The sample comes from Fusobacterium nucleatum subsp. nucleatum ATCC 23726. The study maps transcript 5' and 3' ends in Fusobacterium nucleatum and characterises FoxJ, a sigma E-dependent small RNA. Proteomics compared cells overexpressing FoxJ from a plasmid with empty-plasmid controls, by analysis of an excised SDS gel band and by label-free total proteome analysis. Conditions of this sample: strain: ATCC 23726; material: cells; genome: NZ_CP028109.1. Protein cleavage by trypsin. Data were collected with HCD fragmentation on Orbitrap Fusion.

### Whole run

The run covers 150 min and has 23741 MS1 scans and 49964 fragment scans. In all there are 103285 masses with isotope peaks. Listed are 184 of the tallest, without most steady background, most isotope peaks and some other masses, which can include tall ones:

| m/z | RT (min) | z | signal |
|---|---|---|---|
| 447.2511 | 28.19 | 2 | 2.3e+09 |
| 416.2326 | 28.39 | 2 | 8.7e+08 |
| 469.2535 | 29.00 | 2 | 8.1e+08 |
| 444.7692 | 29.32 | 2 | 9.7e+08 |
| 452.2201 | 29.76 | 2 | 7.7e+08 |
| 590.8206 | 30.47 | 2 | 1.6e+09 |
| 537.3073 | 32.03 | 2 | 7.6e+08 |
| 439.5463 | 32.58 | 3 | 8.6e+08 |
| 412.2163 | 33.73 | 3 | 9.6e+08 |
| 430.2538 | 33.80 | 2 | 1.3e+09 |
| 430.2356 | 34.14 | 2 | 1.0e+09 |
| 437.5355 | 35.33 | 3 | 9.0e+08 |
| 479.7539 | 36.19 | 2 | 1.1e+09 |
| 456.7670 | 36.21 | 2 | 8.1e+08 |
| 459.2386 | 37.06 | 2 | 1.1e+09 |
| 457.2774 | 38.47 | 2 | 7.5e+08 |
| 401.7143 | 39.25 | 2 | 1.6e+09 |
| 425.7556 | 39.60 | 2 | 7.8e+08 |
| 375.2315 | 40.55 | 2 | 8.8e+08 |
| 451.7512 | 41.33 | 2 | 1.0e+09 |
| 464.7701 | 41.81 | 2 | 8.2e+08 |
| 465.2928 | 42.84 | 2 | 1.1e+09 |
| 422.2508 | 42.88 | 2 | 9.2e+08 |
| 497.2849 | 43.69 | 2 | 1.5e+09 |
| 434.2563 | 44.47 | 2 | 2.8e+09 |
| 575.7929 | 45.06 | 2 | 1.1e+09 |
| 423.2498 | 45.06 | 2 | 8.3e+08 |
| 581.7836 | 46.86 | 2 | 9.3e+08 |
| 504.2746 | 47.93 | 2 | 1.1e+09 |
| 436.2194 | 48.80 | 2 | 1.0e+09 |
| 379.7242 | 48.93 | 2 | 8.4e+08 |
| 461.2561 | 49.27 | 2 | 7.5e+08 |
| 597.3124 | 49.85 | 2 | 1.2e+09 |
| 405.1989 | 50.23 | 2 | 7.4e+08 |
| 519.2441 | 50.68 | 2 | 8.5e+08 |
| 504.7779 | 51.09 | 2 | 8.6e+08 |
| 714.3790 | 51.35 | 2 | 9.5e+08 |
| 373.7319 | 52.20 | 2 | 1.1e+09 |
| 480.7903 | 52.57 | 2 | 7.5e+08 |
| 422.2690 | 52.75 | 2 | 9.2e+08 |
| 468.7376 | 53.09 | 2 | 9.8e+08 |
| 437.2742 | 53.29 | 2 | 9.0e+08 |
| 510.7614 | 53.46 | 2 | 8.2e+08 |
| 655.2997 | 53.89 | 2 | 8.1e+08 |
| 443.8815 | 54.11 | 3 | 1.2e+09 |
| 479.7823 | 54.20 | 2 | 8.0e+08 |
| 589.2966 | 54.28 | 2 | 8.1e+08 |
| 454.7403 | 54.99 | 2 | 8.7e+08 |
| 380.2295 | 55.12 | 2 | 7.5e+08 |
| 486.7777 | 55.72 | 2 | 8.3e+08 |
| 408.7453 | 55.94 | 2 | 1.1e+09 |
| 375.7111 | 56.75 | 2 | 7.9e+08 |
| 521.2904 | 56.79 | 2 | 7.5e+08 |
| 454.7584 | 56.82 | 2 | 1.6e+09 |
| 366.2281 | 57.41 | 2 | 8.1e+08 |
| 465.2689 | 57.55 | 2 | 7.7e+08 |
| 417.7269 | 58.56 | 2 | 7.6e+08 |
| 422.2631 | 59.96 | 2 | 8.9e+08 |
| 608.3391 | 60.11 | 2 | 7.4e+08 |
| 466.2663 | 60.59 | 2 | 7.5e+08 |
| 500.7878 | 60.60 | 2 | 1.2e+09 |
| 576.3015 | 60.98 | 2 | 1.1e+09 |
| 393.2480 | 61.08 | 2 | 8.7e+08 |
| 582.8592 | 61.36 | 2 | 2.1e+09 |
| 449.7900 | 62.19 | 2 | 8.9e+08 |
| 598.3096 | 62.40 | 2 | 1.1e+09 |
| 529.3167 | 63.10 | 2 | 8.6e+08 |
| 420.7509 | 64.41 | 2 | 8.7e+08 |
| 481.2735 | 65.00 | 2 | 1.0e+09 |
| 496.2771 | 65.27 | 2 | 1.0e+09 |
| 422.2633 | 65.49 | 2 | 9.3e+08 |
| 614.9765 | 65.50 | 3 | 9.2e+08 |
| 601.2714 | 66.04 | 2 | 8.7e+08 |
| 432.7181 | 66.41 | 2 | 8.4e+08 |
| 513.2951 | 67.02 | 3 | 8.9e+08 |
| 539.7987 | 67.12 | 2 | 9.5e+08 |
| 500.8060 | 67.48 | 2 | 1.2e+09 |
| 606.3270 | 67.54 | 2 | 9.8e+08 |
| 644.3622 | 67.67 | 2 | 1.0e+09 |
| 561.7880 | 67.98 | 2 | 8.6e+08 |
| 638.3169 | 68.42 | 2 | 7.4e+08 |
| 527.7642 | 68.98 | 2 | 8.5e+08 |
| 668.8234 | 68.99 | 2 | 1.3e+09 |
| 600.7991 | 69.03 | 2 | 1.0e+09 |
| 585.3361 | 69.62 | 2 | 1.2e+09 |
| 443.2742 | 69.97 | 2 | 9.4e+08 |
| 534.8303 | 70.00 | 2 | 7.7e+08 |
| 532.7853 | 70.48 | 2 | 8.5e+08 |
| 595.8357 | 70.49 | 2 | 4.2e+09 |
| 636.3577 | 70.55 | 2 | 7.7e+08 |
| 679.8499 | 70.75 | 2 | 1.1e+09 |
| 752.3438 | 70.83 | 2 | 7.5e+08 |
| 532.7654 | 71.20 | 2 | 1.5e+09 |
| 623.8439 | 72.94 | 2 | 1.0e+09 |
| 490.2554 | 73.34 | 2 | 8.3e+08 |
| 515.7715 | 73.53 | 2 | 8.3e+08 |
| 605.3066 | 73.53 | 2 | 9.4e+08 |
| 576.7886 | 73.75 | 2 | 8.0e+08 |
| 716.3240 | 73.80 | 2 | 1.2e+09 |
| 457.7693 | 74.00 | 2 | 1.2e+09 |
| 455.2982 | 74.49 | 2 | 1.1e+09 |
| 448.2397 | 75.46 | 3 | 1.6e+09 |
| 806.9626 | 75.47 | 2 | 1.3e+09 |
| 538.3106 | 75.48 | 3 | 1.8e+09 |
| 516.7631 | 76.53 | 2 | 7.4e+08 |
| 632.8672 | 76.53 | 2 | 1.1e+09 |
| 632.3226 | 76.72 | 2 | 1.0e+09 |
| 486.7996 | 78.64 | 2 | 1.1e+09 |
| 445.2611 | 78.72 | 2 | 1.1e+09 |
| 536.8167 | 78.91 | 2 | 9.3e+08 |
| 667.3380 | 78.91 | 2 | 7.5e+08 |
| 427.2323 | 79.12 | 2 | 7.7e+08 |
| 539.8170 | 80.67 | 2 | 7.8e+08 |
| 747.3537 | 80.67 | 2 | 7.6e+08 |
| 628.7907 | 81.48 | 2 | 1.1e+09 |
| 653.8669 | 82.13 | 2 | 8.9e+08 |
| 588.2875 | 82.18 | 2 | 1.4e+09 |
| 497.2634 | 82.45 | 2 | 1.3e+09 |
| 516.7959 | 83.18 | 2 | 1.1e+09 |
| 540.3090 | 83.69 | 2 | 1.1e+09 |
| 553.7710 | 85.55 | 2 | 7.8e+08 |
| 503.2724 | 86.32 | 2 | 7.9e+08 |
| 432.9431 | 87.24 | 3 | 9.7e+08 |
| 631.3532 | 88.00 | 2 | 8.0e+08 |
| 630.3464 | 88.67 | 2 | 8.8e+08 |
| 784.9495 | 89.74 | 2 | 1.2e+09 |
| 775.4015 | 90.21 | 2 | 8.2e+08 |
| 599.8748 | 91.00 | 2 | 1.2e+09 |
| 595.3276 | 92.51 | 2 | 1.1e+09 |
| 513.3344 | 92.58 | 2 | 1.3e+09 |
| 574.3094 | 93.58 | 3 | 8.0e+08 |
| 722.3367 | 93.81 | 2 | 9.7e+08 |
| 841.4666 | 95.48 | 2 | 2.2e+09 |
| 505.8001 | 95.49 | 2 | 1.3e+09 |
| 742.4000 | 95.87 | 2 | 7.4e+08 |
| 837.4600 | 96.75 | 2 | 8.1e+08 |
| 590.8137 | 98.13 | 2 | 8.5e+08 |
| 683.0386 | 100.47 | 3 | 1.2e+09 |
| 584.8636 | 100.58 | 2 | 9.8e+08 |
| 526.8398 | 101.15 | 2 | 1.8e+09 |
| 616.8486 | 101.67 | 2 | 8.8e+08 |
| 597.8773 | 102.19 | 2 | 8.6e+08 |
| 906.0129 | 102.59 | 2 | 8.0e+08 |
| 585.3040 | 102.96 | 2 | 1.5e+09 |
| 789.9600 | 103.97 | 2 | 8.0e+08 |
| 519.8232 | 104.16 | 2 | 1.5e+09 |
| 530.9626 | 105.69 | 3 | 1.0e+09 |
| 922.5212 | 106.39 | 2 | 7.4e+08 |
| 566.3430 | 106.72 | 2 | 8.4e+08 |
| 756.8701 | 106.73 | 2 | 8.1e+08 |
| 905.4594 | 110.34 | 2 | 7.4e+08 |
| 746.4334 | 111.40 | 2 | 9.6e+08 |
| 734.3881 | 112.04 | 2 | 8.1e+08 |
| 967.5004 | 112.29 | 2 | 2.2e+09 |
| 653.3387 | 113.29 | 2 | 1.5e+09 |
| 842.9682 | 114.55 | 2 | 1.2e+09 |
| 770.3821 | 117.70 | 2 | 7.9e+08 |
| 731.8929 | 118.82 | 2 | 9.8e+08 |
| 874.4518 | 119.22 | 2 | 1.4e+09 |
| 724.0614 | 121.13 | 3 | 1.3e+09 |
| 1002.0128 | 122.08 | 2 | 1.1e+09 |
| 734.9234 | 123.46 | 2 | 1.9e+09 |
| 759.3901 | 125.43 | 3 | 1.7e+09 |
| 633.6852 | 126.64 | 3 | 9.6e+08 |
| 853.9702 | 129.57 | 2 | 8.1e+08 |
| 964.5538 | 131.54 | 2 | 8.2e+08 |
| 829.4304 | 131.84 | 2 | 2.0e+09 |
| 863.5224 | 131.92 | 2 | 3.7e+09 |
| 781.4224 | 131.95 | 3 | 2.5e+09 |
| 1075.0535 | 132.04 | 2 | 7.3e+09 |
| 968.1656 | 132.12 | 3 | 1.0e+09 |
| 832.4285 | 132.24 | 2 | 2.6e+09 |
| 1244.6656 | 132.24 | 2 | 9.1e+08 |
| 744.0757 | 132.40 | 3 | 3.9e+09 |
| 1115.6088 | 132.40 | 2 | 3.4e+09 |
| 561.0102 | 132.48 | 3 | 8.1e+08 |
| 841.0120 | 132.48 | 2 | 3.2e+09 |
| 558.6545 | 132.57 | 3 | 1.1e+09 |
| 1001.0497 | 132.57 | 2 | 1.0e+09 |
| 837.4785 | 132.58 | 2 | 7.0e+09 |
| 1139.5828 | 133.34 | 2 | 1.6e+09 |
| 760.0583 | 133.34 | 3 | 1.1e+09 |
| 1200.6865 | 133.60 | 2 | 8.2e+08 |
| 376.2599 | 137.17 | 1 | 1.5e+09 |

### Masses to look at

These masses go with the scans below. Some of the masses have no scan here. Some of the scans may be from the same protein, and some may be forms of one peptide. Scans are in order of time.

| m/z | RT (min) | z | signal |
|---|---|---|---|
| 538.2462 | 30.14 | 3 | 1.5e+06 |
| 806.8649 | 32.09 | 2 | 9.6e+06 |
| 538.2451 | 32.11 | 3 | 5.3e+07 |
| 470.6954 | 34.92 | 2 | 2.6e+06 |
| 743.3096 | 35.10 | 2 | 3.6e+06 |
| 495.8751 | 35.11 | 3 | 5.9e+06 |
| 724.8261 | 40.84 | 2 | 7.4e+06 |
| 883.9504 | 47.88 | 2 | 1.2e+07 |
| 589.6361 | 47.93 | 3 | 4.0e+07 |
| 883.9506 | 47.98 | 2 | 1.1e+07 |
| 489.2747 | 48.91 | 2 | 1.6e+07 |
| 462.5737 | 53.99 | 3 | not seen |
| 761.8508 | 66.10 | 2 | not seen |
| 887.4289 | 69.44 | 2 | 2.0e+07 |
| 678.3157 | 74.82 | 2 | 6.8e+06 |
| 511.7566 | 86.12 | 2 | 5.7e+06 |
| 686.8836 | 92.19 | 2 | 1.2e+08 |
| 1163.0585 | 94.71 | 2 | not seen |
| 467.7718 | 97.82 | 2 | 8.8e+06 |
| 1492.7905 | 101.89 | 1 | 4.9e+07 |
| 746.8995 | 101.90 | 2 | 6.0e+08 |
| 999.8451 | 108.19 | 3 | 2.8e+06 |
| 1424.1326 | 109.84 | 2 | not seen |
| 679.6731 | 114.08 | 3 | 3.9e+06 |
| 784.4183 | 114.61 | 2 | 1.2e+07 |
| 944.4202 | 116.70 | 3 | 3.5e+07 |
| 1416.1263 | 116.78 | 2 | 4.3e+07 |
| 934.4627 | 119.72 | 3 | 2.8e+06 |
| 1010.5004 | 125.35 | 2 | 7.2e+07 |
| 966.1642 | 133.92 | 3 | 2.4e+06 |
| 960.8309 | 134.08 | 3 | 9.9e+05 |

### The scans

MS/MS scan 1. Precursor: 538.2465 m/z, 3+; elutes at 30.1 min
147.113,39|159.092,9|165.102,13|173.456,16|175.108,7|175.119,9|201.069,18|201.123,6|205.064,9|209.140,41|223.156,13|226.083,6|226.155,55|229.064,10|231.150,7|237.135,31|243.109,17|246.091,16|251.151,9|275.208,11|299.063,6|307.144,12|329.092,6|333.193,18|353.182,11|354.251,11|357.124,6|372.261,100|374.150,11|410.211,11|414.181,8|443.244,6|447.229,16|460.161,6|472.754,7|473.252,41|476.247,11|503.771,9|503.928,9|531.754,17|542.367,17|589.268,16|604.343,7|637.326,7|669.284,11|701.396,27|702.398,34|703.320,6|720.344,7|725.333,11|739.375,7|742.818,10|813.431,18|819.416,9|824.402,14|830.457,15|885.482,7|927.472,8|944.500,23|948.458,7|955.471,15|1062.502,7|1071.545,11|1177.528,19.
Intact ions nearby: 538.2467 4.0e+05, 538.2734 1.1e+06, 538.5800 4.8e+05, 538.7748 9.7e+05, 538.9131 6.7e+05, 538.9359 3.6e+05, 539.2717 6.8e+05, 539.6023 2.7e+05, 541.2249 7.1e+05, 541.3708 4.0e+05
Peaks accounted for: {"147.113": "y1", "307.144": "y2", "720.344": "y5", "819.416": "y6", "410.211": "y6(2+)", "948.458": "y7", "1062.502": "y8", "531.754": "y8(2+)", "1177.528": "y9", "589.268": "y9(2+)", "669.284": "y10(2+)", "742.818": "y11(2+)", "703.320": "y5-NH3"}
Candidates, best first:
1. KFC[Carbamidomethyl]DNEVREQC[Carbamidomethyl]K | 0.99
Protein: Acyl-CoA dehydrogenase, C-terminal domain protein (acdA, D5REL3)

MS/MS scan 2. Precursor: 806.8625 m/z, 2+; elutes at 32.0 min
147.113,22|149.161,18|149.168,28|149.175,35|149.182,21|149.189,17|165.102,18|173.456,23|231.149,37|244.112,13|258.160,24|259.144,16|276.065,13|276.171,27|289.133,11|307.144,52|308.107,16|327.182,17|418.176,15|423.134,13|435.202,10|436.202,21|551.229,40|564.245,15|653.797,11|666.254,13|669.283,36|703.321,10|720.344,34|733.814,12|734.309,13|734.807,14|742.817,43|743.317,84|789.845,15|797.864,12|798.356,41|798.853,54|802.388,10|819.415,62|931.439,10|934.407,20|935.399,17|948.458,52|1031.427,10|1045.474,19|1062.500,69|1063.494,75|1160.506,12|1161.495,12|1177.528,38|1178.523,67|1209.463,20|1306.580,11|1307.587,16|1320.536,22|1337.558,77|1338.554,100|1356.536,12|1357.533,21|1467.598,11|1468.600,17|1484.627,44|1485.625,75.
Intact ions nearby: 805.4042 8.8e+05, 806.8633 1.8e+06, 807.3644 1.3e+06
Same neutral mass as scan 1, in a different charge state, but 2 min later. Shared peaks include scan 1's y2, y5, y6, y7, y8, y9, y10(2+) and y11(2+).
Peaks accounted for: {"147.113": "y1", "307.144": "y2", "435.202": "y3", "564.245": "y4", "720.344": "y5", "819.415": "y6", "948.458": "y7", "1062.500": "y8", "1177.528": "y9", "1337.558": "y10", "669.283": "y10(2+)", "1484.627": "y11", "742.817": "y11(2+)", "276.171": "b2", "436.202": "b3", "551.229": "b4", "1178.523": "b9", "1306.580": "b10", "653.797": "b10(2+)", "733.814": "b11(2+)", "289.133": "y2-H2O", "418.176": "y3-NH3", "703.321": "y5-NH3", "802.388": "y6-NH3", "931.439": "y7-NH3", "1045.474": "y8-NH3", "1320.536": "y10-NH3", "1467.598": "y11-NH3", "734.309": "y11-NH3(2+)", "258.160": "b2-H2O", "259.144": "b2-NH3", "1160.506": "b9-H2O", "1161.495": "b9-NH3", "797.864": "p-H2O(2+)", "798.356": "p-NH3(2+)", "276.065": "int. C[Carbamidomethyl]D", "308.107": "int. FC[Carbamidomethyl]", "423.134": "int. FC[Carbamidomethyl]D", "734.807": "y11-NH3(2+)+i", "798.853": "p-NH3(2+)+i", "1063.494": "y8+i", "1307.587": "b10+i", "1338.554": "y10+i", "1468.600": "y11-NH3+i", "1485.625": "y11+i"}
Candidates, best first:
1. KFC[Carbamidomethyl]DNEVREQC[Carbamidomethyl]K | 0.99
Protein: Acyl-CoA dehydrogenase, C-terminal domain protein (acdA, D5REL3)

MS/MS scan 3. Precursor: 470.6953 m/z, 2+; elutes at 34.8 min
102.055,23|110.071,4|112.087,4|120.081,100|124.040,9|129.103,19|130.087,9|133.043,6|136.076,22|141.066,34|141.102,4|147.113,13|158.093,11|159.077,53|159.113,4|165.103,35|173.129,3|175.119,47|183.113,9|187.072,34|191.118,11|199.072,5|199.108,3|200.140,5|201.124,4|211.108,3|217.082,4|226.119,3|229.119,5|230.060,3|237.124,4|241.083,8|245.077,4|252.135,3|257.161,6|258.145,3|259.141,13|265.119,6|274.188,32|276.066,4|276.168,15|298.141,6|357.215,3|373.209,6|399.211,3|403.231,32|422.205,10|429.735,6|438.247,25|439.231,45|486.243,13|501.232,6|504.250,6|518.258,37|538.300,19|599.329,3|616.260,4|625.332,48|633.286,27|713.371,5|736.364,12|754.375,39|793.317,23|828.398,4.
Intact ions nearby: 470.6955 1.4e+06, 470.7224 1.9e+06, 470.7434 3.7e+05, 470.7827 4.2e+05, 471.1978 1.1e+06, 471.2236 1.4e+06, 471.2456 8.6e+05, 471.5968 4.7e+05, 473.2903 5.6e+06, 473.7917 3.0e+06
Peaks accounted for: {"175.119": "y1", "274.188": "y2", "403.231": "y3", "518.258": "y4", "633.286": "y5", "793.317": "y6", "158.093": "y1-NH3", "257.161": "y2-NH3", "501.232": "y4-NH3", "616.260": "y5-NH3", "102.055": "imm E", "112.087": "imm R-NH3", "120.081": "imm F", "133.043": "imm C(cam)"}
Candidates, best first:
1. FC[Carbamidomethyl]DN[Deamidated]EVR | 0.99
Protein: Acyl-CoA dehydrogenase, C-terminal domain protein (acdA, D5REL3)

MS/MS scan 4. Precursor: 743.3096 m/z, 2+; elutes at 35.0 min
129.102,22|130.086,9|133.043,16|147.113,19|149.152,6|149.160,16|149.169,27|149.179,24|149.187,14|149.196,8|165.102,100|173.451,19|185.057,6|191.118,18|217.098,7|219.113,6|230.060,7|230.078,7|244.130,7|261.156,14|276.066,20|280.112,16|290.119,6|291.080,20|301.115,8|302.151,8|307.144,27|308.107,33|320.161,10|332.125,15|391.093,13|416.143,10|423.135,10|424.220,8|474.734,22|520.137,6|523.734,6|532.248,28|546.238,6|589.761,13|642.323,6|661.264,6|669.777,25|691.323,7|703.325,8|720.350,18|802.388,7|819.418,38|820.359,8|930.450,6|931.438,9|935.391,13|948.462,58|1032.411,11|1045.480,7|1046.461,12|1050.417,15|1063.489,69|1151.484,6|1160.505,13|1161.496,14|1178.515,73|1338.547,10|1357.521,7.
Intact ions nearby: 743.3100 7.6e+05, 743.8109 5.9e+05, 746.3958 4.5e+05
Relative to scan 3, this peptide measures about 545.23 Da heavier. Shifted by that mass: that scan's y1 to 720.350 (y5 here), y2 to 819.418 (y6 here), y3 to 948.462 (y7 here), y4 to 1063.489 (y8 here), y5 to 1178.515 (y9 here).
Peaks accounted for: {"147.113": "y1", "307.144": "y2", "720.350": "y5", "819.418": "y6", "948.462": "y7", "474.734": "y7(2+)", "1063.489": "y8", "532.248": "y8(2+)", "1178.515": "y9", "589.761": "y9(2+)", "1338.547": "y10", "669.777": "y10(2+)", "308.107": "b2", "423.135": "b3", "129.102": "y1-H2O", "130.086": "y1-NH3", "290.119": "y2-NH3", "546.238": "y4-H2O", "703.325": "y5-NH3", "802.388": "y6-NH3", "930.450": "y7-H2O", "931.438": "y7-NH3", "1045.480": "y8-H2O", "1046.461": "y8-NH3", "523.734": "y8-NH3(2+)", "1160.505": "y9-H2O", "1161.496": "y9-NH3", "661.264": "y10-NH3(2+)", "280.112": "a2", "276.066": "int. C[Carbamidomethyl]D", "391.093": "int. C[Carbamidomethyl]DN[Deamidated]", "520.137": "int. C[Carbamidomethyl]DN[Deamidated]E", "133.043": "imm C(cam)"}
Candidates, best first:
1. FC[Carbamidomethyl]DN[Deamidated]EVREQC[Carbamidomethyl]K | 0.99
Protein: Acyl-CoA dehydrogenase, C-terminal domain protein (acdA, D5REL3)

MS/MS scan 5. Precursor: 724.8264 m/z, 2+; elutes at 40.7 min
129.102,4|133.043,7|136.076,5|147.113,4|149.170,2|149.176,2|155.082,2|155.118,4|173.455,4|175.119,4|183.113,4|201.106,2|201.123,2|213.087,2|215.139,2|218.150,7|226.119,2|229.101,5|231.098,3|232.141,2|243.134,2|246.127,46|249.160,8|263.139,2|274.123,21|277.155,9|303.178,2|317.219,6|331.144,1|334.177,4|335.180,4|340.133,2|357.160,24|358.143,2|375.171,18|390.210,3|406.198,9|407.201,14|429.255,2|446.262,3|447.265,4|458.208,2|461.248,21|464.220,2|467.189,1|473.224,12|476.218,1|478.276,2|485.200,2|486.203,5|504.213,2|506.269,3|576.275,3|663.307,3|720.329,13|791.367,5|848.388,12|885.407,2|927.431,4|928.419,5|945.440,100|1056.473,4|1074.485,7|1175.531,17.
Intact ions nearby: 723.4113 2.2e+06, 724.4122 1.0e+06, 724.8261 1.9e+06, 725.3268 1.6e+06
Peaks accounted for: {"175.119": "y1", "232.141": "y2", "303.178": "y3", "390.210": "y4", "461.248": "y5", "576.275": "y6", "663.307": "y7", "720.329": "y8", "791.367": "y9", "848.388": "y10", "945.440": "y11", "473.224": "y11(2+)", "1074.485": "y12", "1175.531": "y13", "274.123": "b2", "375.171": "b3", "504.213": "b4", "927.431": "y11-H2O", "928.419": "y11-NH3", "464.220": "y11-H2O(2+)", "1056.473": "y12-H2O", "357.160": "b3-H2O", "486.203": "b4-H2O", "133.043": "a1", "246.127": "a2", "476.218": "a4", "155.082": "int. PG", "213.087": "int. TE-H2O", "215.139": "int. LT", "226.119": "int. PGA", "231.098": "int. TE", "485.200": "int. PGAGSD"}
Candidates, best first:
1. C[Carbamidomethyl]LTEPGAGSDASAGR | 0.99
Protein: Acyl-CoA dehydrogenase, C-terminal domain protein (acdA, D5REL3)

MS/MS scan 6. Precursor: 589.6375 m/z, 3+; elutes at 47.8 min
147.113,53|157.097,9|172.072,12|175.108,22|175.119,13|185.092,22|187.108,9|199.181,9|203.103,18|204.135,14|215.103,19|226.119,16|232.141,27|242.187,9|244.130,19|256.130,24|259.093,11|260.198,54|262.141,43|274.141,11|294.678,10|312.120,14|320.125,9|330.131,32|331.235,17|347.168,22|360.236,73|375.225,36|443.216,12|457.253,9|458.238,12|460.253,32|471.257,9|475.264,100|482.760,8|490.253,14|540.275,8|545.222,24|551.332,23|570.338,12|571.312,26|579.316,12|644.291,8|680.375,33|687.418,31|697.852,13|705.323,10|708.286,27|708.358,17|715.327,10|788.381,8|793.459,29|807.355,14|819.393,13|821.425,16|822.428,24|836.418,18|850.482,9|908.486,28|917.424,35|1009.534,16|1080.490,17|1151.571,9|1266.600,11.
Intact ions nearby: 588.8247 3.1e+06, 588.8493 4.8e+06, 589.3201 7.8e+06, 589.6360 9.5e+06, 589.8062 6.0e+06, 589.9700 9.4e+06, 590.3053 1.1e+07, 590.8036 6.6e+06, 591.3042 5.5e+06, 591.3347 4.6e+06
Peaks accounted for: {"147.113": "y1", "360.236": "y3", "475.264": "y4", "294.678": "y5(2+)", "687.418": "y6", "850.482": "y7", "1151.571": "y10", "1266.600": "y11", "697.852": "y12(2+)", "203.103": "b2", "274.141": "b3", "788.381": "b8", "917.424": "b9", "1080.490": "b10", "457.253": "y4-H2O", "458.238": "y4-NH3", "185.092": "b2-H2O", "256.130": "b3-H2O", "175.108": "a2"}
Candidates, best first:
1. TTAVKDGDEYVLN[Deamidated]GRK | 0.99
Protein: Acyl-CoA dehydrogenase, C-terminal domain protein (acdA, D5REL3)

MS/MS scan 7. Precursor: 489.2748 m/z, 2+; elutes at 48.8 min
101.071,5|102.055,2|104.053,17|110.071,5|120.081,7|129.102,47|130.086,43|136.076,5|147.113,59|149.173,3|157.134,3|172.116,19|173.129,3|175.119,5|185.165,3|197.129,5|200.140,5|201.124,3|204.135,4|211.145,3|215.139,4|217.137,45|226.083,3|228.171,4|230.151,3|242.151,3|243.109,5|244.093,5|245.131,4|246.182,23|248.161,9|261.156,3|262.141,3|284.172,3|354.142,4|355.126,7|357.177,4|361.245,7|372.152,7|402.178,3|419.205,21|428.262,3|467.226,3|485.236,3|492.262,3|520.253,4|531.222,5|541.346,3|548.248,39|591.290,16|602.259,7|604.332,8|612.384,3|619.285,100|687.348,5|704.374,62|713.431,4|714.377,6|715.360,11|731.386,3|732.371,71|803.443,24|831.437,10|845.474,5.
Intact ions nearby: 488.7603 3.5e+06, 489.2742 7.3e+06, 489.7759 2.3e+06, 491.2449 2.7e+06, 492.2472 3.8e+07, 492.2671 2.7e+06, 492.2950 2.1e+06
Peaks accounted for: {"147.113": "y1", "246.182": "y2", "419.205": "b3", "548.248": "b4", "619.285": "b5", "732.371": "b6", "831.437": "b7", "129.102": "y1-H2O", "130.086": "y1-NH3", "228.171": "y2-H2O", "402.178": "b3-NH3", "531.222": "b4-NH3", "602.259": "b5-NH3", "520.253": "a4", "591.290": "a5", "704.374": "a6", "803.443": "a7", "102.055": "imm E", "120.081": "imm F"}
Candidates, best first:
1. RFDEAIVK | 0.99
Protein: Tetratricopeptide repeat protein (HMPREF0397_0106, D5RA71)

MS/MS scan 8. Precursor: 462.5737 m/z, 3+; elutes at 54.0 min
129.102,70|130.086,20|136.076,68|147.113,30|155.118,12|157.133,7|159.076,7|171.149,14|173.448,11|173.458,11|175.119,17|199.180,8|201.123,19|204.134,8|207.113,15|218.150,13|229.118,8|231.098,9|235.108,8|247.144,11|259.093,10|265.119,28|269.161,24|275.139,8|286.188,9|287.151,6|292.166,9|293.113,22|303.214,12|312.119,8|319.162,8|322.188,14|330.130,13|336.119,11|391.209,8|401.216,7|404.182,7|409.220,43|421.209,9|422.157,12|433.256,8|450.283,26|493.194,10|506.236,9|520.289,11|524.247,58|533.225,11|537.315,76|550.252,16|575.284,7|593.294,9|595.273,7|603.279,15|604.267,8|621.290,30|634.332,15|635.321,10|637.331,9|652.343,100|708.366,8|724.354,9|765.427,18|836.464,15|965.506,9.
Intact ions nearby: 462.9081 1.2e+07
Peaks accounted for: {"147.113": "y1", "303.214": "y2", "450.283": "y3", "537.315": "y4", "269.161": "y4(2+)", "652.343": "y5", "765.427": "y6", "836.464": "y7", "965.506": "y8", "292.166": "b2", "421.209": "b3", "550.252": "b4", "621.290": "b5", "129.102": "y1-H2O", "130.086": "y1-NH3", "286.188": "y2-NH3", "433.256": "y3-NH3", "520.289": "y4-NH3", "634.332": "y5-H2O", "635.321": "y5-NH3", "275.139": "b2-NH3", "404.182": "b3-NH3", "533.225": "b4-NH3", "603.279": "b5-H2O", "604.267": "b5-NH3", "593.294": "a5", "201.123": "int. LD-CO", "207.113": "int. SF-CO", "229.118": "int. LD", "231.098": "int. EE-CO", "235.108": "int. SF", "259.093": "int. EE", "265.119": "int. YE-CO", "293.113": "int. YE", "312.119": "int. EEA-H2O", "330.130": "int. EEA", "391.209": "int. SFR", "422.157": "int. YEE", "493.194": "int. YEEA", "506.236": "int. DSFR", "136.076": "imm Y"}
Candidates, best first:
1. KYEEALDSFRK | 0.99
Protein: Tetratricopeptide repeat protein (HMPREF0397_0106, D5RA71)

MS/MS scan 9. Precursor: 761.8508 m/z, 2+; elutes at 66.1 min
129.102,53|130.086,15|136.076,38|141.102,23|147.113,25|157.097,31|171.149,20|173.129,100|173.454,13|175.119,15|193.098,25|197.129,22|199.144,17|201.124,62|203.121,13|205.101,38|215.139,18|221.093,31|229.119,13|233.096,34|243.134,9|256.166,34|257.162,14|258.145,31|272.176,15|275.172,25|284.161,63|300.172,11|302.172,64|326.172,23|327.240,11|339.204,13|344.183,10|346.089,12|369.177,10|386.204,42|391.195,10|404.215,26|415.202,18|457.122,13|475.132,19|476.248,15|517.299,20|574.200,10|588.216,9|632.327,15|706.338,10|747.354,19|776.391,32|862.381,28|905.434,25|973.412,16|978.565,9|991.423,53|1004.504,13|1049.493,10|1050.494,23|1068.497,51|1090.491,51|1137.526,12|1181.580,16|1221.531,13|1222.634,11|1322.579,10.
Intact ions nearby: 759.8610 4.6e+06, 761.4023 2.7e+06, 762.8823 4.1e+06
Peaks accounted for: {"147.113": "y1", "275.172": "y2", "404.215": "y3", "517.299": "y4", "632.327": "y5", "747.354": "y6", "862.381": "y7", "991.423": "y8", "1090.491": "y9", "1221.531": "y10", "1322.579": "y11", "201.124": "b2", "302.172": "b3", "129.102": "y1-H2O", "130.086": "y1-NH3", "257.162": "y2-H2O", "258.145": "y2-NH3", "386.204": "y3-H2O", "973.412": "y8-H2O", "284.161": "b3-H2O", "415.202": "b4-H2O", "173.129": "a2", "197.129": "int. LT-H2O", "205.101": "int. TM-CO", "215.139": "int. LT", "229.119": "int. VE", "233.096": "int. TM", "243.134": "int. IE", "346.089": "int. DDD", "475.132": "int. EDDD"}
Candidates, best first:
1. SLTMVEDDDIEQK | 0.99
Protein: Tetratricopeptide repeat protein (HMPREF0397_0106, D5RA71)

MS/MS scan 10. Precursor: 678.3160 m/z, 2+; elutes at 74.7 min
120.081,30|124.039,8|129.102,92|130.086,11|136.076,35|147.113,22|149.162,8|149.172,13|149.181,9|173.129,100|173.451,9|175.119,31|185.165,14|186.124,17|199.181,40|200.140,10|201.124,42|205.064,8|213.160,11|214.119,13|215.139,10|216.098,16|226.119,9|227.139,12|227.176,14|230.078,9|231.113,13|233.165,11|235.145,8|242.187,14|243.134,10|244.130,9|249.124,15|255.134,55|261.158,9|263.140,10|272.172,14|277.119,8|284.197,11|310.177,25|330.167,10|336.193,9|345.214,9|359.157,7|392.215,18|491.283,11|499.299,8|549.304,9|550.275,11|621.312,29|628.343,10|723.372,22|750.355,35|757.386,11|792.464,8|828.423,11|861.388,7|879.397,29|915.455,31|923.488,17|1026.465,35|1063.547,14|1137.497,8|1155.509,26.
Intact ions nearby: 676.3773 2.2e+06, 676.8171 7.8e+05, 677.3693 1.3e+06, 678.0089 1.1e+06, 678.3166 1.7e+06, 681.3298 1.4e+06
Peaks accounted for: {"175.119": "y1", "550.275": "y4", "621.312": "y5", "750.355": "y6", "879.397": "y7", "1026.465": "y8", "1155.509": "y9", "201.124": "b2", "330.167": "b3", "861.388": "y7-H2O", "1137.497": "y9-H2O", "173.129": "a2", "120.081": "imm F"}
Candidates, best first:
1. SIEFEEANNFR | 0.99
Protein: Tetratricopeptide repeat protein (HMPREF0397_0106, D5RA71)
Likely interfering peptide: LLGM[Oxidation]SITMVSSAK, 2+, precursor 677.36. Ions: y1 147.113, b2 227.176, b3 284.197, y4 392.215, y5 491.283, y7 723.372, y9 923.488

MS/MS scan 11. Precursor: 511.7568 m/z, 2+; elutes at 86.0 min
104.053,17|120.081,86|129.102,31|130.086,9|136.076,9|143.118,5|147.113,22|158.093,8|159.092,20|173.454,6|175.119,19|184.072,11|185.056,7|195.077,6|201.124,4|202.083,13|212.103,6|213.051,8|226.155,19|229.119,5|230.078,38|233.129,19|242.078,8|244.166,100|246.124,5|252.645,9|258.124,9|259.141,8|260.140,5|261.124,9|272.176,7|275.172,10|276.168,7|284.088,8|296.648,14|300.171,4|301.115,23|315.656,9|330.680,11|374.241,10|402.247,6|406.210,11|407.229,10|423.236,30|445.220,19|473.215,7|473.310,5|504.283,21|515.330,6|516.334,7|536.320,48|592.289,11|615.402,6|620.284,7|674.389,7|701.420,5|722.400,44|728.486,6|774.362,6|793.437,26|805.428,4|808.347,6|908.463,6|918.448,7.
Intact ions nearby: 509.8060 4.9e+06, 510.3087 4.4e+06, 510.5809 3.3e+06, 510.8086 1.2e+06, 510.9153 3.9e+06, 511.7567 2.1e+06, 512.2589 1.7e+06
Peaks accounted for: {"175.119": "y1", "276.168": "y2", "423.236": "y3", "536.320": "y4", "722.400": "y5", "793.437": "y6", "908.463": "y7", "230.078": "b2", "301.115": "b3", "158.093": "y1-NH3", "259.141": "y2-NH3", "406.210": "y3-NH3", "213.051": "b2-NH3", "284.088": "b3-NH3", "202.083": "a2", "258.124": "int. AW", "272.176": "int. WI-CO", "300.171": "int. WI", "120.081": "imm F", "159.092": "imm W"}
Candidates, best first:
1. NDAWIFTR | 0.99
Protein: Tetratricopeptide repeat protein (HMPREF0397_0106, D5RA71)

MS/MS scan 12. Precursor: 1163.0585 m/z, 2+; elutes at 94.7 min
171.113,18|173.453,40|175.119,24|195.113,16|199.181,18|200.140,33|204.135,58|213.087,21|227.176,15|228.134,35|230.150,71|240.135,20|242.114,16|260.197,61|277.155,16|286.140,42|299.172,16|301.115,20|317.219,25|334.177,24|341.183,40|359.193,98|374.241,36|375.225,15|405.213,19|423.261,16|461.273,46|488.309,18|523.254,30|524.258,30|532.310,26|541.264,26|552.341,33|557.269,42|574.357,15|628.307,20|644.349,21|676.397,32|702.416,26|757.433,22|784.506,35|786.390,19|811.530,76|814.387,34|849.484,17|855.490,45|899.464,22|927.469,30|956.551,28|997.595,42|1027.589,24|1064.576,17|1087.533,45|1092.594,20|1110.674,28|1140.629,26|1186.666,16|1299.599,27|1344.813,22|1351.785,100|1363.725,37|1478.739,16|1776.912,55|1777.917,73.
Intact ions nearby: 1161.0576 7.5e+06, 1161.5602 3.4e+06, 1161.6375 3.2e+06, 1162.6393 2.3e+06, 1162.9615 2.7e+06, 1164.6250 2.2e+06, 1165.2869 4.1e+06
Peaks accounted for: {"204.135": "y2", "317.219": "y3", "374.241": "y4", "461.273": "y5", "574.357": "y6", "171.113": "b2", "557.269": "b5", "628.307": "b6", "814.387": "b7", "927.469": "b8", "1299.599": "b11", "786.390": "a7"}
Candidates, best first:
1. LGRDDAWINEEYGAC[Carbamidomethyl]LSGLGK as its M+1 isotope | 0.99
Protein: Tetratricopeptide repeat protein (HMPREF0397_0106, D5RA71)

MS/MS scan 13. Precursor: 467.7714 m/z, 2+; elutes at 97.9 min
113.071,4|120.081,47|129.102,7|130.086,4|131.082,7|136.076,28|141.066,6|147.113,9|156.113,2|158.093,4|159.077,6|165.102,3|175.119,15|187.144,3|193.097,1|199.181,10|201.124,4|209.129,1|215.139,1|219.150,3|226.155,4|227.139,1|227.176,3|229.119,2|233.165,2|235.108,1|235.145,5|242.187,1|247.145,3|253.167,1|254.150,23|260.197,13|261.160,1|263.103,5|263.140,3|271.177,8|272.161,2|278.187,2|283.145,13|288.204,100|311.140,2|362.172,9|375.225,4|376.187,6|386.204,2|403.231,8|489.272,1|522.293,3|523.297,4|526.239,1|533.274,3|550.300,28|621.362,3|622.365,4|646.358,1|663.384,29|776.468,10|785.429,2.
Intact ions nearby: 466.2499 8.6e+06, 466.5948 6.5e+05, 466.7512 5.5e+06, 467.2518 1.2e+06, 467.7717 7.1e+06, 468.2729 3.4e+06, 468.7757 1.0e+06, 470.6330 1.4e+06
Peaks accounted for: {"175.119": "y1", "288.204": "y2", "403.231": "y3", "550.300": "y4", "663.384": "y5", "776.468": "y6", "159.077": "b2", "272.161": "b3", "158.093": "y1-NH3", "271.177": "y2-NH3", "386.204": "y3-NH3", "533.274": "y4-NH3", "646.358": "y5-NH3", "141.066": "b2-H2O", "254.150": "b3-H2O", "131.082": "a2", "187.144": "int. TL-CO", "199.181": "int. LL-CO", "201.124": "int. DL-CO", "215.139": "int. TL", "227.176": "int. LL", "229.119": "int. DL", "233.165": "int. LF-CO", "235.108": "int. FD-CO", "261.160": "int. LF", "263.103": "int. FD", "376.187": "int. LFD", "489.272": "int. LLFD", "120.081": "imm F"}
Candidates, best first:
1. GTLLFDLR | 0.99
Protein: Tetratricopeptide repeat protein (HMPREF0397_0106, D5RA71)

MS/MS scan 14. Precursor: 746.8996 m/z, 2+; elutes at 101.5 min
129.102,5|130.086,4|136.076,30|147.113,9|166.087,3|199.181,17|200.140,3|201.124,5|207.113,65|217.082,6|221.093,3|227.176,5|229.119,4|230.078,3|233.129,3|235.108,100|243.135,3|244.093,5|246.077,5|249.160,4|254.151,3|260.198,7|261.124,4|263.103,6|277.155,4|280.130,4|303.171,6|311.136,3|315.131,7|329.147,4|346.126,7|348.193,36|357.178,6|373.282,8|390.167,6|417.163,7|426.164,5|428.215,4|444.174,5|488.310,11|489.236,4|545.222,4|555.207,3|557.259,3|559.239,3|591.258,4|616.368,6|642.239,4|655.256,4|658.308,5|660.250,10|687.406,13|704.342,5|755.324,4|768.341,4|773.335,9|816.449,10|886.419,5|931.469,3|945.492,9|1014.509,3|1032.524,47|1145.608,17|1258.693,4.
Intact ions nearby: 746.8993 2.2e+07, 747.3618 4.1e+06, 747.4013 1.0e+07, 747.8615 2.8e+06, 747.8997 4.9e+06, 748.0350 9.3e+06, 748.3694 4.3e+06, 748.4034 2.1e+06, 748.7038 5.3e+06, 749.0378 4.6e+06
Peaks accounted for: {"147.113": "y1", "260.198": "y2", "373.282": "y3", "488.310": "y4", "616.368": "y5", "687.406": "y6", "816.449": "y7", "945.492": "y8", "1032.524": "y9", "1145.608": "y10", "1258.693": "y11", "235.108": "b2", "348.193": "b3", "129.102": "y1-H2O", "130.086": "y1-NH3", "1014.509": "y9-H2O", "207.113": "a2", "199.181": "int. LI-CO", "201.124": "int. IS", "217.082": "int. SE", "227.176": "int. LI", "229.119": "int. DL", "244.093": "int. QD", "249.160": "int. YL-CO", "277.155": "int. YL", "311.136": "int. EAQ-H2O", "315.131": "int. AQD", "329.147": "int. EAQ", "346.126": "int. SEE", "357.178": "int. QDL", "417.163": "int. SEEA", "428.215": "int. AQDL", "444.174": "int. EAQD", "136.076": "imm Y"}
Candidates, best first:
1. AYLISEEAQDLLK | 0.99
Protein: Acyl-CoA dehydrogenase, C-terminal domain protein (acdA, D5REL3)

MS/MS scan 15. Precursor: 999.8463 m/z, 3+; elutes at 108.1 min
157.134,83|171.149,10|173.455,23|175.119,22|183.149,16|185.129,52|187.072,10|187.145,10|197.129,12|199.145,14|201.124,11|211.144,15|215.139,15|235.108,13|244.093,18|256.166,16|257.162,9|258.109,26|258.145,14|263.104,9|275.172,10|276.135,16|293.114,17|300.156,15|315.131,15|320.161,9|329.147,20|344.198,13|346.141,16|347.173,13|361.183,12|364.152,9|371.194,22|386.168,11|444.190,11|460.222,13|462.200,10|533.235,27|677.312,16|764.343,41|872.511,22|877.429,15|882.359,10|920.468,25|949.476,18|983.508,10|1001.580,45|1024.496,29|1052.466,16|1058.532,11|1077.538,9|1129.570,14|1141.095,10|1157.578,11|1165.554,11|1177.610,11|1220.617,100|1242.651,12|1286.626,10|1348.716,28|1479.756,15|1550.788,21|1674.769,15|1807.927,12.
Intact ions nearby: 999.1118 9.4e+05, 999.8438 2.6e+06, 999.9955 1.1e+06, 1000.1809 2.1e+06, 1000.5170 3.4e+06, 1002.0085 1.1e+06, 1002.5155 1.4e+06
Peaks accounted for: {"275.172": "y2", "677.312": "y6", "764.343": "y7", "877.429": "y8", "1024.496": "y9", "1220.617": "y11", "1348.716": "y12", "1479.756": "y13", "1550.788": "y14", "1807.927": "y17", "983.508": "y19(2+)", "1141.095": "y22(2+)", "185.129": "b2", "256.166": "b3", "371.194": "b4", "257.162": "y2-H2O", "258.145": "y2-NH3", "157.134": "a2", "187.072": "int. AD", "187.145": "int. TI-CO", "197.129": "int. PV", "201.124": "int. IS", "215.139": "int. TI", "244.093": "int. DAG", "258.109": "int. EQ", "276.135": "int. AGF", "300.156": "int. IAD", "315.131": "int. ADAG", "320.161": "int. FAT", "344.198": "int. PVF", "347.173": "int. AGFA"}
Candidates, best first:
1. AIADAGFATTISASGLAMKPVFISGSEEQK | 0.99
Protein: Acyl-CoA dehydrogenase, C-terminal domain protein (acdA, D5REL3)

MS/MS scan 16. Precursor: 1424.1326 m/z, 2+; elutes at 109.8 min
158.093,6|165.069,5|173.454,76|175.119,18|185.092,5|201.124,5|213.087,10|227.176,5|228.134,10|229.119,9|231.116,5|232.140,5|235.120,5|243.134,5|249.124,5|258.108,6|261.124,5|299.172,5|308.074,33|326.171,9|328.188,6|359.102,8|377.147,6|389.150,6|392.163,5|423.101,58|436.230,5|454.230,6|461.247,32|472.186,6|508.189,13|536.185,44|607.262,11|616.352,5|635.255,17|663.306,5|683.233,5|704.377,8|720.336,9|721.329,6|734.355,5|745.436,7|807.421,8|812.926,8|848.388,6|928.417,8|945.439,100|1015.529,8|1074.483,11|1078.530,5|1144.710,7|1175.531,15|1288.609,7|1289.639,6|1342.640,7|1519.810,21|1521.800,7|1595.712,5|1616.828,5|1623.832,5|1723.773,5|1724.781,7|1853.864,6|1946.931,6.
Against scan 5, this peptide measures about 1398.61 Da heavier. Shared peaks include scan 5's y1, y2, y5, y7, y10, y11, y12 and y13.
Peaks accounted for: {"175.119": "y1", "232.140": "y2", "461.247": "y5", "663.306": "y7", "848.388": "y10", "945.439": "y11", "1074.483": "y12", "1175.531": "y13", "1288.609": "y14", "1595.712": "y16", "1723.773": "y18", "308.074": "b2", "423.101": "b3", "536.185": "b4", "635.255": "b5", "158.093": "y1-NH3", "928.417": "y11-NH3", "359.102": "b3-CH4SO", "472.186": "b4-CH4SO", "508.189": "a4", "607.262": "a5", "201.124": "int. DL-CO", "229.119": "int. DL", "328.188": "int. DLV", "377.147": "int. DGGF", "389.150": "int. C[Carbamidomethyl]DL", "1724.781": "y18+i"}
Candidates, best first:
1. M[Oxidation]C[Carbamidomethyl]DLVLDGGFGAFC[Carbamidomethyl]LTEPGAGSDASAGR | 0.90
Protein: Acyl-CoA dehydrogenase, C-terminal domain protein (acdA, D5REL3)

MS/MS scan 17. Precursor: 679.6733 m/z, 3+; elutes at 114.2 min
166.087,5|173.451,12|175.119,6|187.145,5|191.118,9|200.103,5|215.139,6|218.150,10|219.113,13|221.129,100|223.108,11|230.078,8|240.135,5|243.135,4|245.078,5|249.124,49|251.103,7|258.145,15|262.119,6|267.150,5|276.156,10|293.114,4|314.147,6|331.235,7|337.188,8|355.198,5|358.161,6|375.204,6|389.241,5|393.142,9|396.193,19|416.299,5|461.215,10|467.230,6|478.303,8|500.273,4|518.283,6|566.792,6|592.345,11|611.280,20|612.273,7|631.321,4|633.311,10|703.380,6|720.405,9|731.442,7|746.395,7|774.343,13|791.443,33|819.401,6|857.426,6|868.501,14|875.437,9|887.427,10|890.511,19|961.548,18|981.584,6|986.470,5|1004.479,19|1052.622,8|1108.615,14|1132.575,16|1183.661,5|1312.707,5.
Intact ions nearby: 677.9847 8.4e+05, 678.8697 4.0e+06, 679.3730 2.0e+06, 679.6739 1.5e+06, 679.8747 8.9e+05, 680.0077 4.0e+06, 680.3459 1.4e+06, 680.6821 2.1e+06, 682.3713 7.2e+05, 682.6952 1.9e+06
Peaks accounted for: {"276.156": "y2", "389.241": "y3", "518.283": "y4", "633.311": "y5", "746.395": "y6", "875.437": "y7", "1004.479": "y8", "1132.575": "y9", "566.792": "y9(2+)", "819.401": "y13(2+)", "258.145": "y2-H2O", "500.273": "y4-H2O", "857.426": "y7-H2O", "986.470": "y8-H2O", "611.280": "b6-H2O", "774.343": "b7-H2O", "887.427": "b8-H2O", "358.161": "int. EID", "393.142": "int. NDY"}
Candidates, best first:
1. QGTLNDYIKEEIDEIEK | 0.99
Protein: Tetratricopeptide repeat protein (HMPREF0397_0106, D5RA71)
Likely interfering peptide: YSYEALEMALHSLDIKR, 3+, precursor 680.35. Ions: y1 175.119, b2 251.103, y3 416.299, y6 731.442, y7 868.501, y8 981.584, y9 1052.622, y10 1183.661, y11 1312.707

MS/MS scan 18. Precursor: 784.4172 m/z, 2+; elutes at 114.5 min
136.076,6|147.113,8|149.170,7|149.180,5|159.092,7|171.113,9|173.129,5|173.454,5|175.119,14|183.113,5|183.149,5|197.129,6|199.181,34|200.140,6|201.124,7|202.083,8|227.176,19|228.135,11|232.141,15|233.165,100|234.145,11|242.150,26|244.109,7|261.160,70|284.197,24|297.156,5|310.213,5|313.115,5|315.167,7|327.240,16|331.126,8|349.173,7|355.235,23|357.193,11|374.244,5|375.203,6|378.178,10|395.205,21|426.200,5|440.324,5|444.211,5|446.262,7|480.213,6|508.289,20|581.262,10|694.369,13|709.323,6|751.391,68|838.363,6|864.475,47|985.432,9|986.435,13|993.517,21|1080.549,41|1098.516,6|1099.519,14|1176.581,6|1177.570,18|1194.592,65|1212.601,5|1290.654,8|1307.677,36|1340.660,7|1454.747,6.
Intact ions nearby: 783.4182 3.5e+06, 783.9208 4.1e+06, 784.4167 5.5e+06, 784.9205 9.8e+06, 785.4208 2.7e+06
Peaks accounted for: {"175.119": "y1", "232.141": "y2", "395.205": "y3", "508.289": "y4", "694.369": "y5", "751.391": "y6", "864.475": "y7", "993.517": "y8", "1080.549": "y9", "1194.592": "y10", "1307.677": "y11", "1454.747": "y12", "261.160": "b2", "374.244": "b3", "378.178": "y3-NH3", "1176.581": "y10-H2O", "1177.570": "y10-NH3", "1290.654": "y11-NH3", "233.165": "a2", "171.113": "int. IG", "200.140": "int. IN-CO", "202.083": "int. NS", "228.135": "int. IN", "244.109": "int. GW", "297.156": "int. INS-H2O", "313.115": "int. NSE-H2O", "315.167": "int. INS", "331.126": "int. NSE", "357.193": "int. IGW", "375.203": "int. FIN", "444.211": "int. INSE", "136.076": "imm Y", "159.092": "imm W"}
Candidates, best first:
1. IFINSEIGWLYGR | 0.99
Protein: Tetratricopeptide repeat protein (HMPREF0397_0106, D5RA71)

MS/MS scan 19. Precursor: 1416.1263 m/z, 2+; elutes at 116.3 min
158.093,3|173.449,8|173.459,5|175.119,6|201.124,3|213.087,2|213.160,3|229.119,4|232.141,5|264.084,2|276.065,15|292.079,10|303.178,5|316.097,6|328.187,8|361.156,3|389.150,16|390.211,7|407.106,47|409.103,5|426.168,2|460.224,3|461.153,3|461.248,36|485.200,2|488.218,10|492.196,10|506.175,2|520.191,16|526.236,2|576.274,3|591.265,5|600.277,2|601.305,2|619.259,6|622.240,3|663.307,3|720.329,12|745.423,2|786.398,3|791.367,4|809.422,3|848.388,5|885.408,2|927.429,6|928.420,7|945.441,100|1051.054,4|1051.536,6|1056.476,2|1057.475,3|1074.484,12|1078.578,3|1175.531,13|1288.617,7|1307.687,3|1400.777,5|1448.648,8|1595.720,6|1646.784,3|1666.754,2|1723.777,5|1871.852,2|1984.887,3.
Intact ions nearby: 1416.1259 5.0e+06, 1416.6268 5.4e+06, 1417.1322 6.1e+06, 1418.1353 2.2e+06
Against scan 16, this peptide measures about 16.01 Da lighter. Shared peaks include that scan's y7, y10, y11, y12, y13, y14, y16 and y18.
Peaks accounted for: {"175.119": "y1", "232.141": "y2", "303.178": "y3", "390.211": "y4", "461.248": "y5", "576.274": "y6", "663.307": "y7", "720.329": "y8", "791.367": "y9", "848.388": "y10", "945.441": "y11", "1074.484": "y12", "1175.531": "y13", "1288.617": "y14", "1448.648": "y15", "1595.720": "y16", "1666.754": "y17", "1723.777": "y18", "1984.887": "y21", "292.079": "b2", "407.106": "b3", "520.191": "b4", "619.259": "b5", "158.093": "y1-NH3", "927.429": "y11-H2O", "928.420": "y11-NH3", "1056.476": "y12-H2O", "264.084": "a2", "492.196": "a4", "591.265": "a5", "201.124": "int. DL-CO", "213.160": "int. LV", "229.119": "int. DL", "276.065": "int. C[Carbamidomethyl]D", "328.187": "int. DLV", "389.150": "int. C[Carbamidomethyl]DL", "485.200": "int. PGAGSD", "488.218": "int. C[Carbamidomethyl]DLV", "1057.475": "y12-H2O+i"}
Candidates, best first:
1. MC[Carbamidomethyl]DLVLDGGFGAFC[Carbamidomethyl]LTEPGAGSDASAGR | 0.99
Protein: Acyl-CoA dehydrogenase, C-terminal domain protein (acdA, D5REL3)

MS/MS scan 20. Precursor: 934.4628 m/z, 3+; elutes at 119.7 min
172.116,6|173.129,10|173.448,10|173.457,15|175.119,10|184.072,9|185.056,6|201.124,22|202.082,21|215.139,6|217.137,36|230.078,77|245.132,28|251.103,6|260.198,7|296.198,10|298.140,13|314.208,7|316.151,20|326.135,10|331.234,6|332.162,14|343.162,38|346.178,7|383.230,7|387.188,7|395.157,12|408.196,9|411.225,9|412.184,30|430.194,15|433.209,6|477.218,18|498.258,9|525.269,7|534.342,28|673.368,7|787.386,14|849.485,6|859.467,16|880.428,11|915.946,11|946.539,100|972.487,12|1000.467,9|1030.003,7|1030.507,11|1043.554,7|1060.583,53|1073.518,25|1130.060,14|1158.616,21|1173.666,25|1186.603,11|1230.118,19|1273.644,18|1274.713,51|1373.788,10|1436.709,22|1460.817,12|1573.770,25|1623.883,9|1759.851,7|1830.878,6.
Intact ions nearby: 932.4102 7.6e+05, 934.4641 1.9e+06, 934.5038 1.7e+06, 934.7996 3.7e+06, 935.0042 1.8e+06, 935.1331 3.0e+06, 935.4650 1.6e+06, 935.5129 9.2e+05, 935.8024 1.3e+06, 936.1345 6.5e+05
Peaks accounted for: {"260.198": "y2", "331.234": "y3", "859.467": "y7", "1158.616": "y10", "1273.644": "y11", "1436.709": "y12", "1573.770": "y13", "787.386": "y13(2+)", "1759.851": "y14", "880.428": "y14(2+)", "1830.878": "y15", "915.946": "y15(2+)", "972.487": "y16(2+)", "1030.003": "y17(2+)", "1073.518": "y18(2+)", "1130.060": "y19(2+)", "1186.603": "y20(2+)", "1230.118": "y21(2+)", "230.078": "b2", "343.162": "b3", "430.194": "b4", "314.208": "y3-NH3", "326.135": "b3-NH3", "412.184": "b4-H2O", "525.269": "b5-H2O", "202.082": "a2", "173.129": "int. IS-CO", "201.124": "int. IS", "298.140": "int. DIS-H2O", "316.151": "int. DIS", "387.188": "int. SDIA", "1030.507": "y17(2+)+i"}
Candidates, best first:
1. NDISLLSDIAWHYDALDRNEEALK | 0.99
Protein: Tetratricopeptide repeat protein (HMPREF0397_0106, D5RA71)

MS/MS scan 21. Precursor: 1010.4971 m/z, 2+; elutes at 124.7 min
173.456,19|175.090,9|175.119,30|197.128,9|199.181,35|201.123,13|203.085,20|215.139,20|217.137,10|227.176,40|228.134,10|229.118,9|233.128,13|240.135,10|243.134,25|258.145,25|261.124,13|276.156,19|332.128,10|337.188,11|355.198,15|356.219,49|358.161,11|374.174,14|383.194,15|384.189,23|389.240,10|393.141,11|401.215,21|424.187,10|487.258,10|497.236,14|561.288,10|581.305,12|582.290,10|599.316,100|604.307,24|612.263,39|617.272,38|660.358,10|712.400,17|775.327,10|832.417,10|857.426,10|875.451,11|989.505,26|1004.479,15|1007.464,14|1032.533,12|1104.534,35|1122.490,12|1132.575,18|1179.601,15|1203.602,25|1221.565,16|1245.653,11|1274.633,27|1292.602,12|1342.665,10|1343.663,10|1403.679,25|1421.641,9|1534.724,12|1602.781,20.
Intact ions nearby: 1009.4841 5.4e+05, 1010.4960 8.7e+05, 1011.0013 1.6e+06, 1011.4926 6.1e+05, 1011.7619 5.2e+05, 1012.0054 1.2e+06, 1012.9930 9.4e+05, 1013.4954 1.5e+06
Against scan 17, the neutral mass is about 17.02 Da lighter. Recurring here: scan 17's y2, y3, y8 and y9.
Peaks accounted for: {"276.156": "y2", "389.240": "y3", "1004.479": "y8", "1132.575": "y9", "1245.653": "y10", "383.194": "b4", "497.236": "b5", "612.263": "b6", "775.327": "b7", "258.145": "y2-H2O", "857.426": "y7-H2O", "355.198": "a4"}
Candidates, best first:
1. [Gln->pyro-Glu]-QGTLNDYIKEEIDEIEK | 0.99
Protein: Tetratricopeptide repeat protein (HMPREF0397_0106, D5RA71)
Likely interfering peptide: MAITPYYFSLIDLNSDR, 2+, precursor 1010.00. Ions: y1 175.119, b2 203.085, y5 604.307, y7 832.417, y9 1032.533, y10 1179.601, y11 1342.665, y13 1602.781

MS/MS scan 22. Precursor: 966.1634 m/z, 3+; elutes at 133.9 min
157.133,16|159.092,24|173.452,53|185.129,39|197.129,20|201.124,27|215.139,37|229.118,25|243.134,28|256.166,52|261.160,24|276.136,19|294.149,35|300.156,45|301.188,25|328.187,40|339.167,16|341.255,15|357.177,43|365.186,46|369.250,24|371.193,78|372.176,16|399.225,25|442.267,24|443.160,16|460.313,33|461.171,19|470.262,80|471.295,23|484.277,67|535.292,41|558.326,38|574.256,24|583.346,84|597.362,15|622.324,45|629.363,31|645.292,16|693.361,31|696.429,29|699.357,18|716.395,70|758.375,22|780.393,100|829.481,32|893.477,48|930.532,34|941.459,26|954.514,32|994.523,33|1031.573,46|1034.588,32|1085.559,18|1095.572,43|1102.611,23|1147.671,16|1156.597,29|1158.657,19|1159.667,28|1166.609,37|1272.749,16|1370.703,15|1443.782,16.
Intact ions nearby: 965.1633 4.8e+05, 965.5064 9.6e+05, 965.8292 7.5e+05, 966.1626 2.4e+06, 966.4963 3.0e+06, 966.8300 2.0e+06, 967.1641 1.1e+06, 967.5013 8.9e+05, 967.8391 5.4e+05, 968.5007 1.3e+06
Peaks accounted for: {"294.149": "y2", "365.186": "y3", "535.292": "y5", "622.324": "y6", "693.361": "y7", "780.393": "y8", "893.477": "y9", "994.523": "y10", "1095.572": "y11", "1166.609": "y12", "1370.703": "y14", "328.187": "b3", "399.225": "b4", "470.262": "b5", "583.346": "b6", "696.429": "b7", "954.514": "b9", "1085.559": "b10", "1156.597": "b11", "276.136": "y2-H2O", "301.188": "y3-CH4SO", "471.295": "y5-CH4SO", "558.326": "y6-CH4SO", "629.363": "y7-CH4SO", "716.395": "y8-CH4SO", "829.481": "y9-CH4SO", "930.532": "y10-CH4SO", "1031.573": "y11-CH4SO", "1102.611": "y12-CH4SO", "442.267": "a5", "256.166": "int. IAA", "300.156": "int. DIA", "369.250": "int. IAAL", "371.193": "int. DIAA", "372.176": "int. IEE", "461.171": "int. EEMA"}
Candidates, best first:
1. VDIAALIEEMAIADAGFATTISASGLAM[Oxidation]K | 0.99
Protein: Acyl-CoA dehydrogenase, C-terminal domain protein (acdA, D5REL3)

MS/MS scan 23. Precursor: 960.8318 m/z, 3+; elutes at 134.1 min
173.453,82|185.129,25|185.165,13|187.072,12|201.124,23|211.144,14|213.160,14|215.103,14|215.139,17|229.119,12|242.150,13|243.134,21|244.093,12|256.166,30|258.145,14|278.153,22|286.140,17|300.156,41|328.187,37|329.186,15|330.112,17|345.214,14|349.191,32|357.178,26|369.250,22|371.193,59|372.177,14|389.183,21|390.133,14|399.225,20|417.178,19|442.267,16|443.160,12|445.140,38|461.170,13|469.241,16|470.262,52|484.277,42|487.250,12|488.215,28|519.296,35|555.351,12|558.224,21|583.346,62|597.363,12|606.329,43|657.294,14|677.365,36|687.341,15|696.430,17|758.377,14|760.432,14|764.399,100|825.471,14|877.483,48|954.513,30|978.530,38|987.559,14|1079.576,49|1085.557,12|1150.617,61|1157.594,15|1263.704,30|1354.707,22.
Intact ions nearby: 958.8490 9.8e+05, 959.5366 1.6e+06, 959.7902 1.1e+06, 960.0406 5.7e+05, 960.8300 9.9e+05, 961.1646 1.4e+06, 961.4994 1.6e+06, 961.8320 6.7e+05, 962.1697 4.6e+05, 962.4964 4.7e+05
Against scan 22, this peptide measures about 15.99 Da lighter. Shared peaks include that scan's b3, b4, b5, b6, b7, b9 and b10. Shifted by that mass: that scan's y2 to 278.153, y3 to 349.191, y5 to 519.296, y6 to 606.329, y7 to 677.365.
Peaks accounted for: {"278.153": "y2", "349.191": "y3", "519.296": "y5", "606.329": "y6", "677.365": "y7", "764.399": "y8", "877.483": "y9", "978.530": "y10", "1079.576": "y11", "1150.617": "y12", "1354.707": "y14", "215.103": "b2", "328.187": "b3", "399.225": "b4", "470.262": "b5", "583.346": "b6", "696.430": "b7", "825.471": "b8", "954.513": "b9", "1085.557": "b10", "442.267": "a5", "555.351": "a6", "185.129": "int. IA", "187.072": "int. AD", "201.124": "int. IS", "215.139": "int. TI", "229.119": "int. DI", "242.150": "int. GLA", "243.134": "int. IE", "244.093": "int. DAG", "256.166": "int. IAA", "258.145": "int. SGL", "300.156": "int. DIA", "369.250": "int. IAAL", "371.193": "int. DIAA", "372.177": "int. IEE", "390.133": "int. EEM", "461.170": "int. EEMA"}
Candidates, best first:
1. VDIAALIEEMAIADAGFATTISASGLAMK | 0.99
Protein: Acyl-CoA dehydrogenase, C-terminal domain protein (acdA, D5REL3)

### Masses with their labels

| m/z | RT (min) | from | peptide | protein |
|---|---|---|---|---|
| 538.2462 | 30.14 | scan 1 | KFC[Carbamidomethyl]DNEVREQC[Carbamidomethyl]K | acdA |
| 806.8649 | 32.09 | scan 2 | KFC[Carbamidomethyl]DNEVREQC[Carbamidomethyl]K | acdA |
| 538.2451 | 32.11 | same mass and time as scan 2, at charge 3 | KFC[Carbamidomethyl]DNEVREQC[Carbamidomethyl]K | acdA |
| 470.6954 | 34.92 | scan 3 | FC[Carbamidomethyl]DN[Deamidated]EVR | acdA |
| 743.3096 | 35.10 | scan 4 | FC[Carbamidomethyl]DN[Deamidated]EVREQC[Carbamidomethyl]K | acdA |
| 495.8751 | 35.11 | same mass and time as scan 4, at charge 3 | FC[Carbamidomethyl]DN[Deamidated]EVREQC[Carbamidomethyl]K | acdA |
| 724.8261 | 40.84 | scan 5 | C[Carbamidomethyl]LTEPGAGSDASAGR | acdA |
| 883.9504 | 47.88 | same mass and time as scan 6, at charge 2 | TTAVKDGDEYVLN[Deamidated]GRK | acdA |
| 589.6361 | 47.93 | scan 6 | TTAVKDGDEYVLN[Deamidated]GRK | acdA |
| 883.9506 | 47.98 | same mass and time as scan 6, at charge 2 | TTAVKDGDEYVLN[Deamidated]GRK | acdA |
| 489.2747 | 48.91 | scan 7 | RFDEAIVK | Tetratricopeptide repeat protein (D5RA71) |
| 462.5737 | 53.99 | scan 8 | KYEEALDSFRK | Tetratricopeptide repeat protein (D5RA71) |
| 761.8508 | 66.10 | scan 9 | SLTMVEDDDIEQK | Tetratricopeptide repeat protein (D5RA71) |
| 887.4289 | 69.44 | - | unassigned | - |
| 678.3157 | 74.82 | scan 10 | SIEFEEANNFR | Tetratricopeptide repeat protein (D5RA71) |
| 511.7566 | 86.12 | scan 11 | NDAWIFTR | Tetratricopeptide repeat protein (D5RA71) |
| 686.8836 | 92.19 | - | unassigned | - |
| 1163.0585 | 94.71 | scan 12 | LGRDDAWINEEYGAC[Carbamidomethyl]LSGLGK as its M+1 isotope | Tetratricopeptide repeat protein (D5RA71) |
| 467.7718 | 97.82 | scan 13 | GTLLFDLR | Tetratricopeptide repeat protein (D5RA71) |
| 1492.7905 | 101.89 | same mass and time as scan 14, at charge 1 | AYLISEEAQDLLK | acdA |
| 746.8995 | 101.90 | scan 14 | AYLISEEAQDLLK | acdA |
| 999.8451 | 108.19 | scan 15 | AIADAGFATTISASGLAMKPVFISGSEEQK | acdA |
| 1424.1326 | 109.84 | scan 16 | M[Oxidation]C[Carbamidomethyl]DLVLDGGFGAFC[Carbamidomethyl]LTEPGAGSDASAGR | acdA |
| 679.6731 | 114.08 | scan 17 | QGTLNDYIKEEIDEIEK | Tetratricopeptide repeat protein (D5RA71) |
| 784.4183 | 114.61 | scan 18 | IFINSEIGWLYGR | Tetratricopeptide repeat protein (D5RA71) |
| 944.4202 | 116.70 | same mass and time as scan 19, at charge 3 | MC[Carbamidomethyl]DLVLDGGFGAFC[Carbamidomethyl]LTEPGAGSDASAGR | acdA |
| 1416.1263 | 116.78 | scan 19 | MC[Carbamidomethyl]DLVLDGGFGAFC[Carbamidomethyl]LTEPGAGSDASAGR | acdA |
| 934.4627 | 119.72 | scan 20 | NDISLLSDIAWHYDALDRNEEALK | Tetratricopeptide repeat protein (D5RA71) |
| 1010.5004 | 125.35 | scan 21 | [Gln->pyro-Glu]-QGTLNDYIKEEIDEIEK | Tetratricopeptide repeat protein (D5RA71) |
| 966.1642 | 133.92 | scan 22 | VDIAALIEEMAIADAGFATTISASGLAM[Oxidation]K | acdA |
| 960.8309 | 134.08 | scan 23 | VDIAALIEEMAIADAGFATTISASGLAMK | acdA |

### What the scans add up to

- Scans 1, 2, 3, 4, 5, 6, 14, 15, 16, 19, 22 and 23: 9 peptides of Acyl-CoA dehydrogenase, C-terminal domain protein (acdA, D5REL3). These scans cover residues 2-14, 18-29, 67-106 and 109-152 of its 378 residues.
- Scans 7, 8, 9, 10, 11, 12, 13, 17, 18, 20 and 21: 10 peptides of Tetratricopeptide repeat protein (HMPREF0397_0106, D5RA71). These scans cover residues 60-70, 213-220, 298-305, 386-409, 417-437, 587-612, 678-696 and 775-791 of its 800 residues.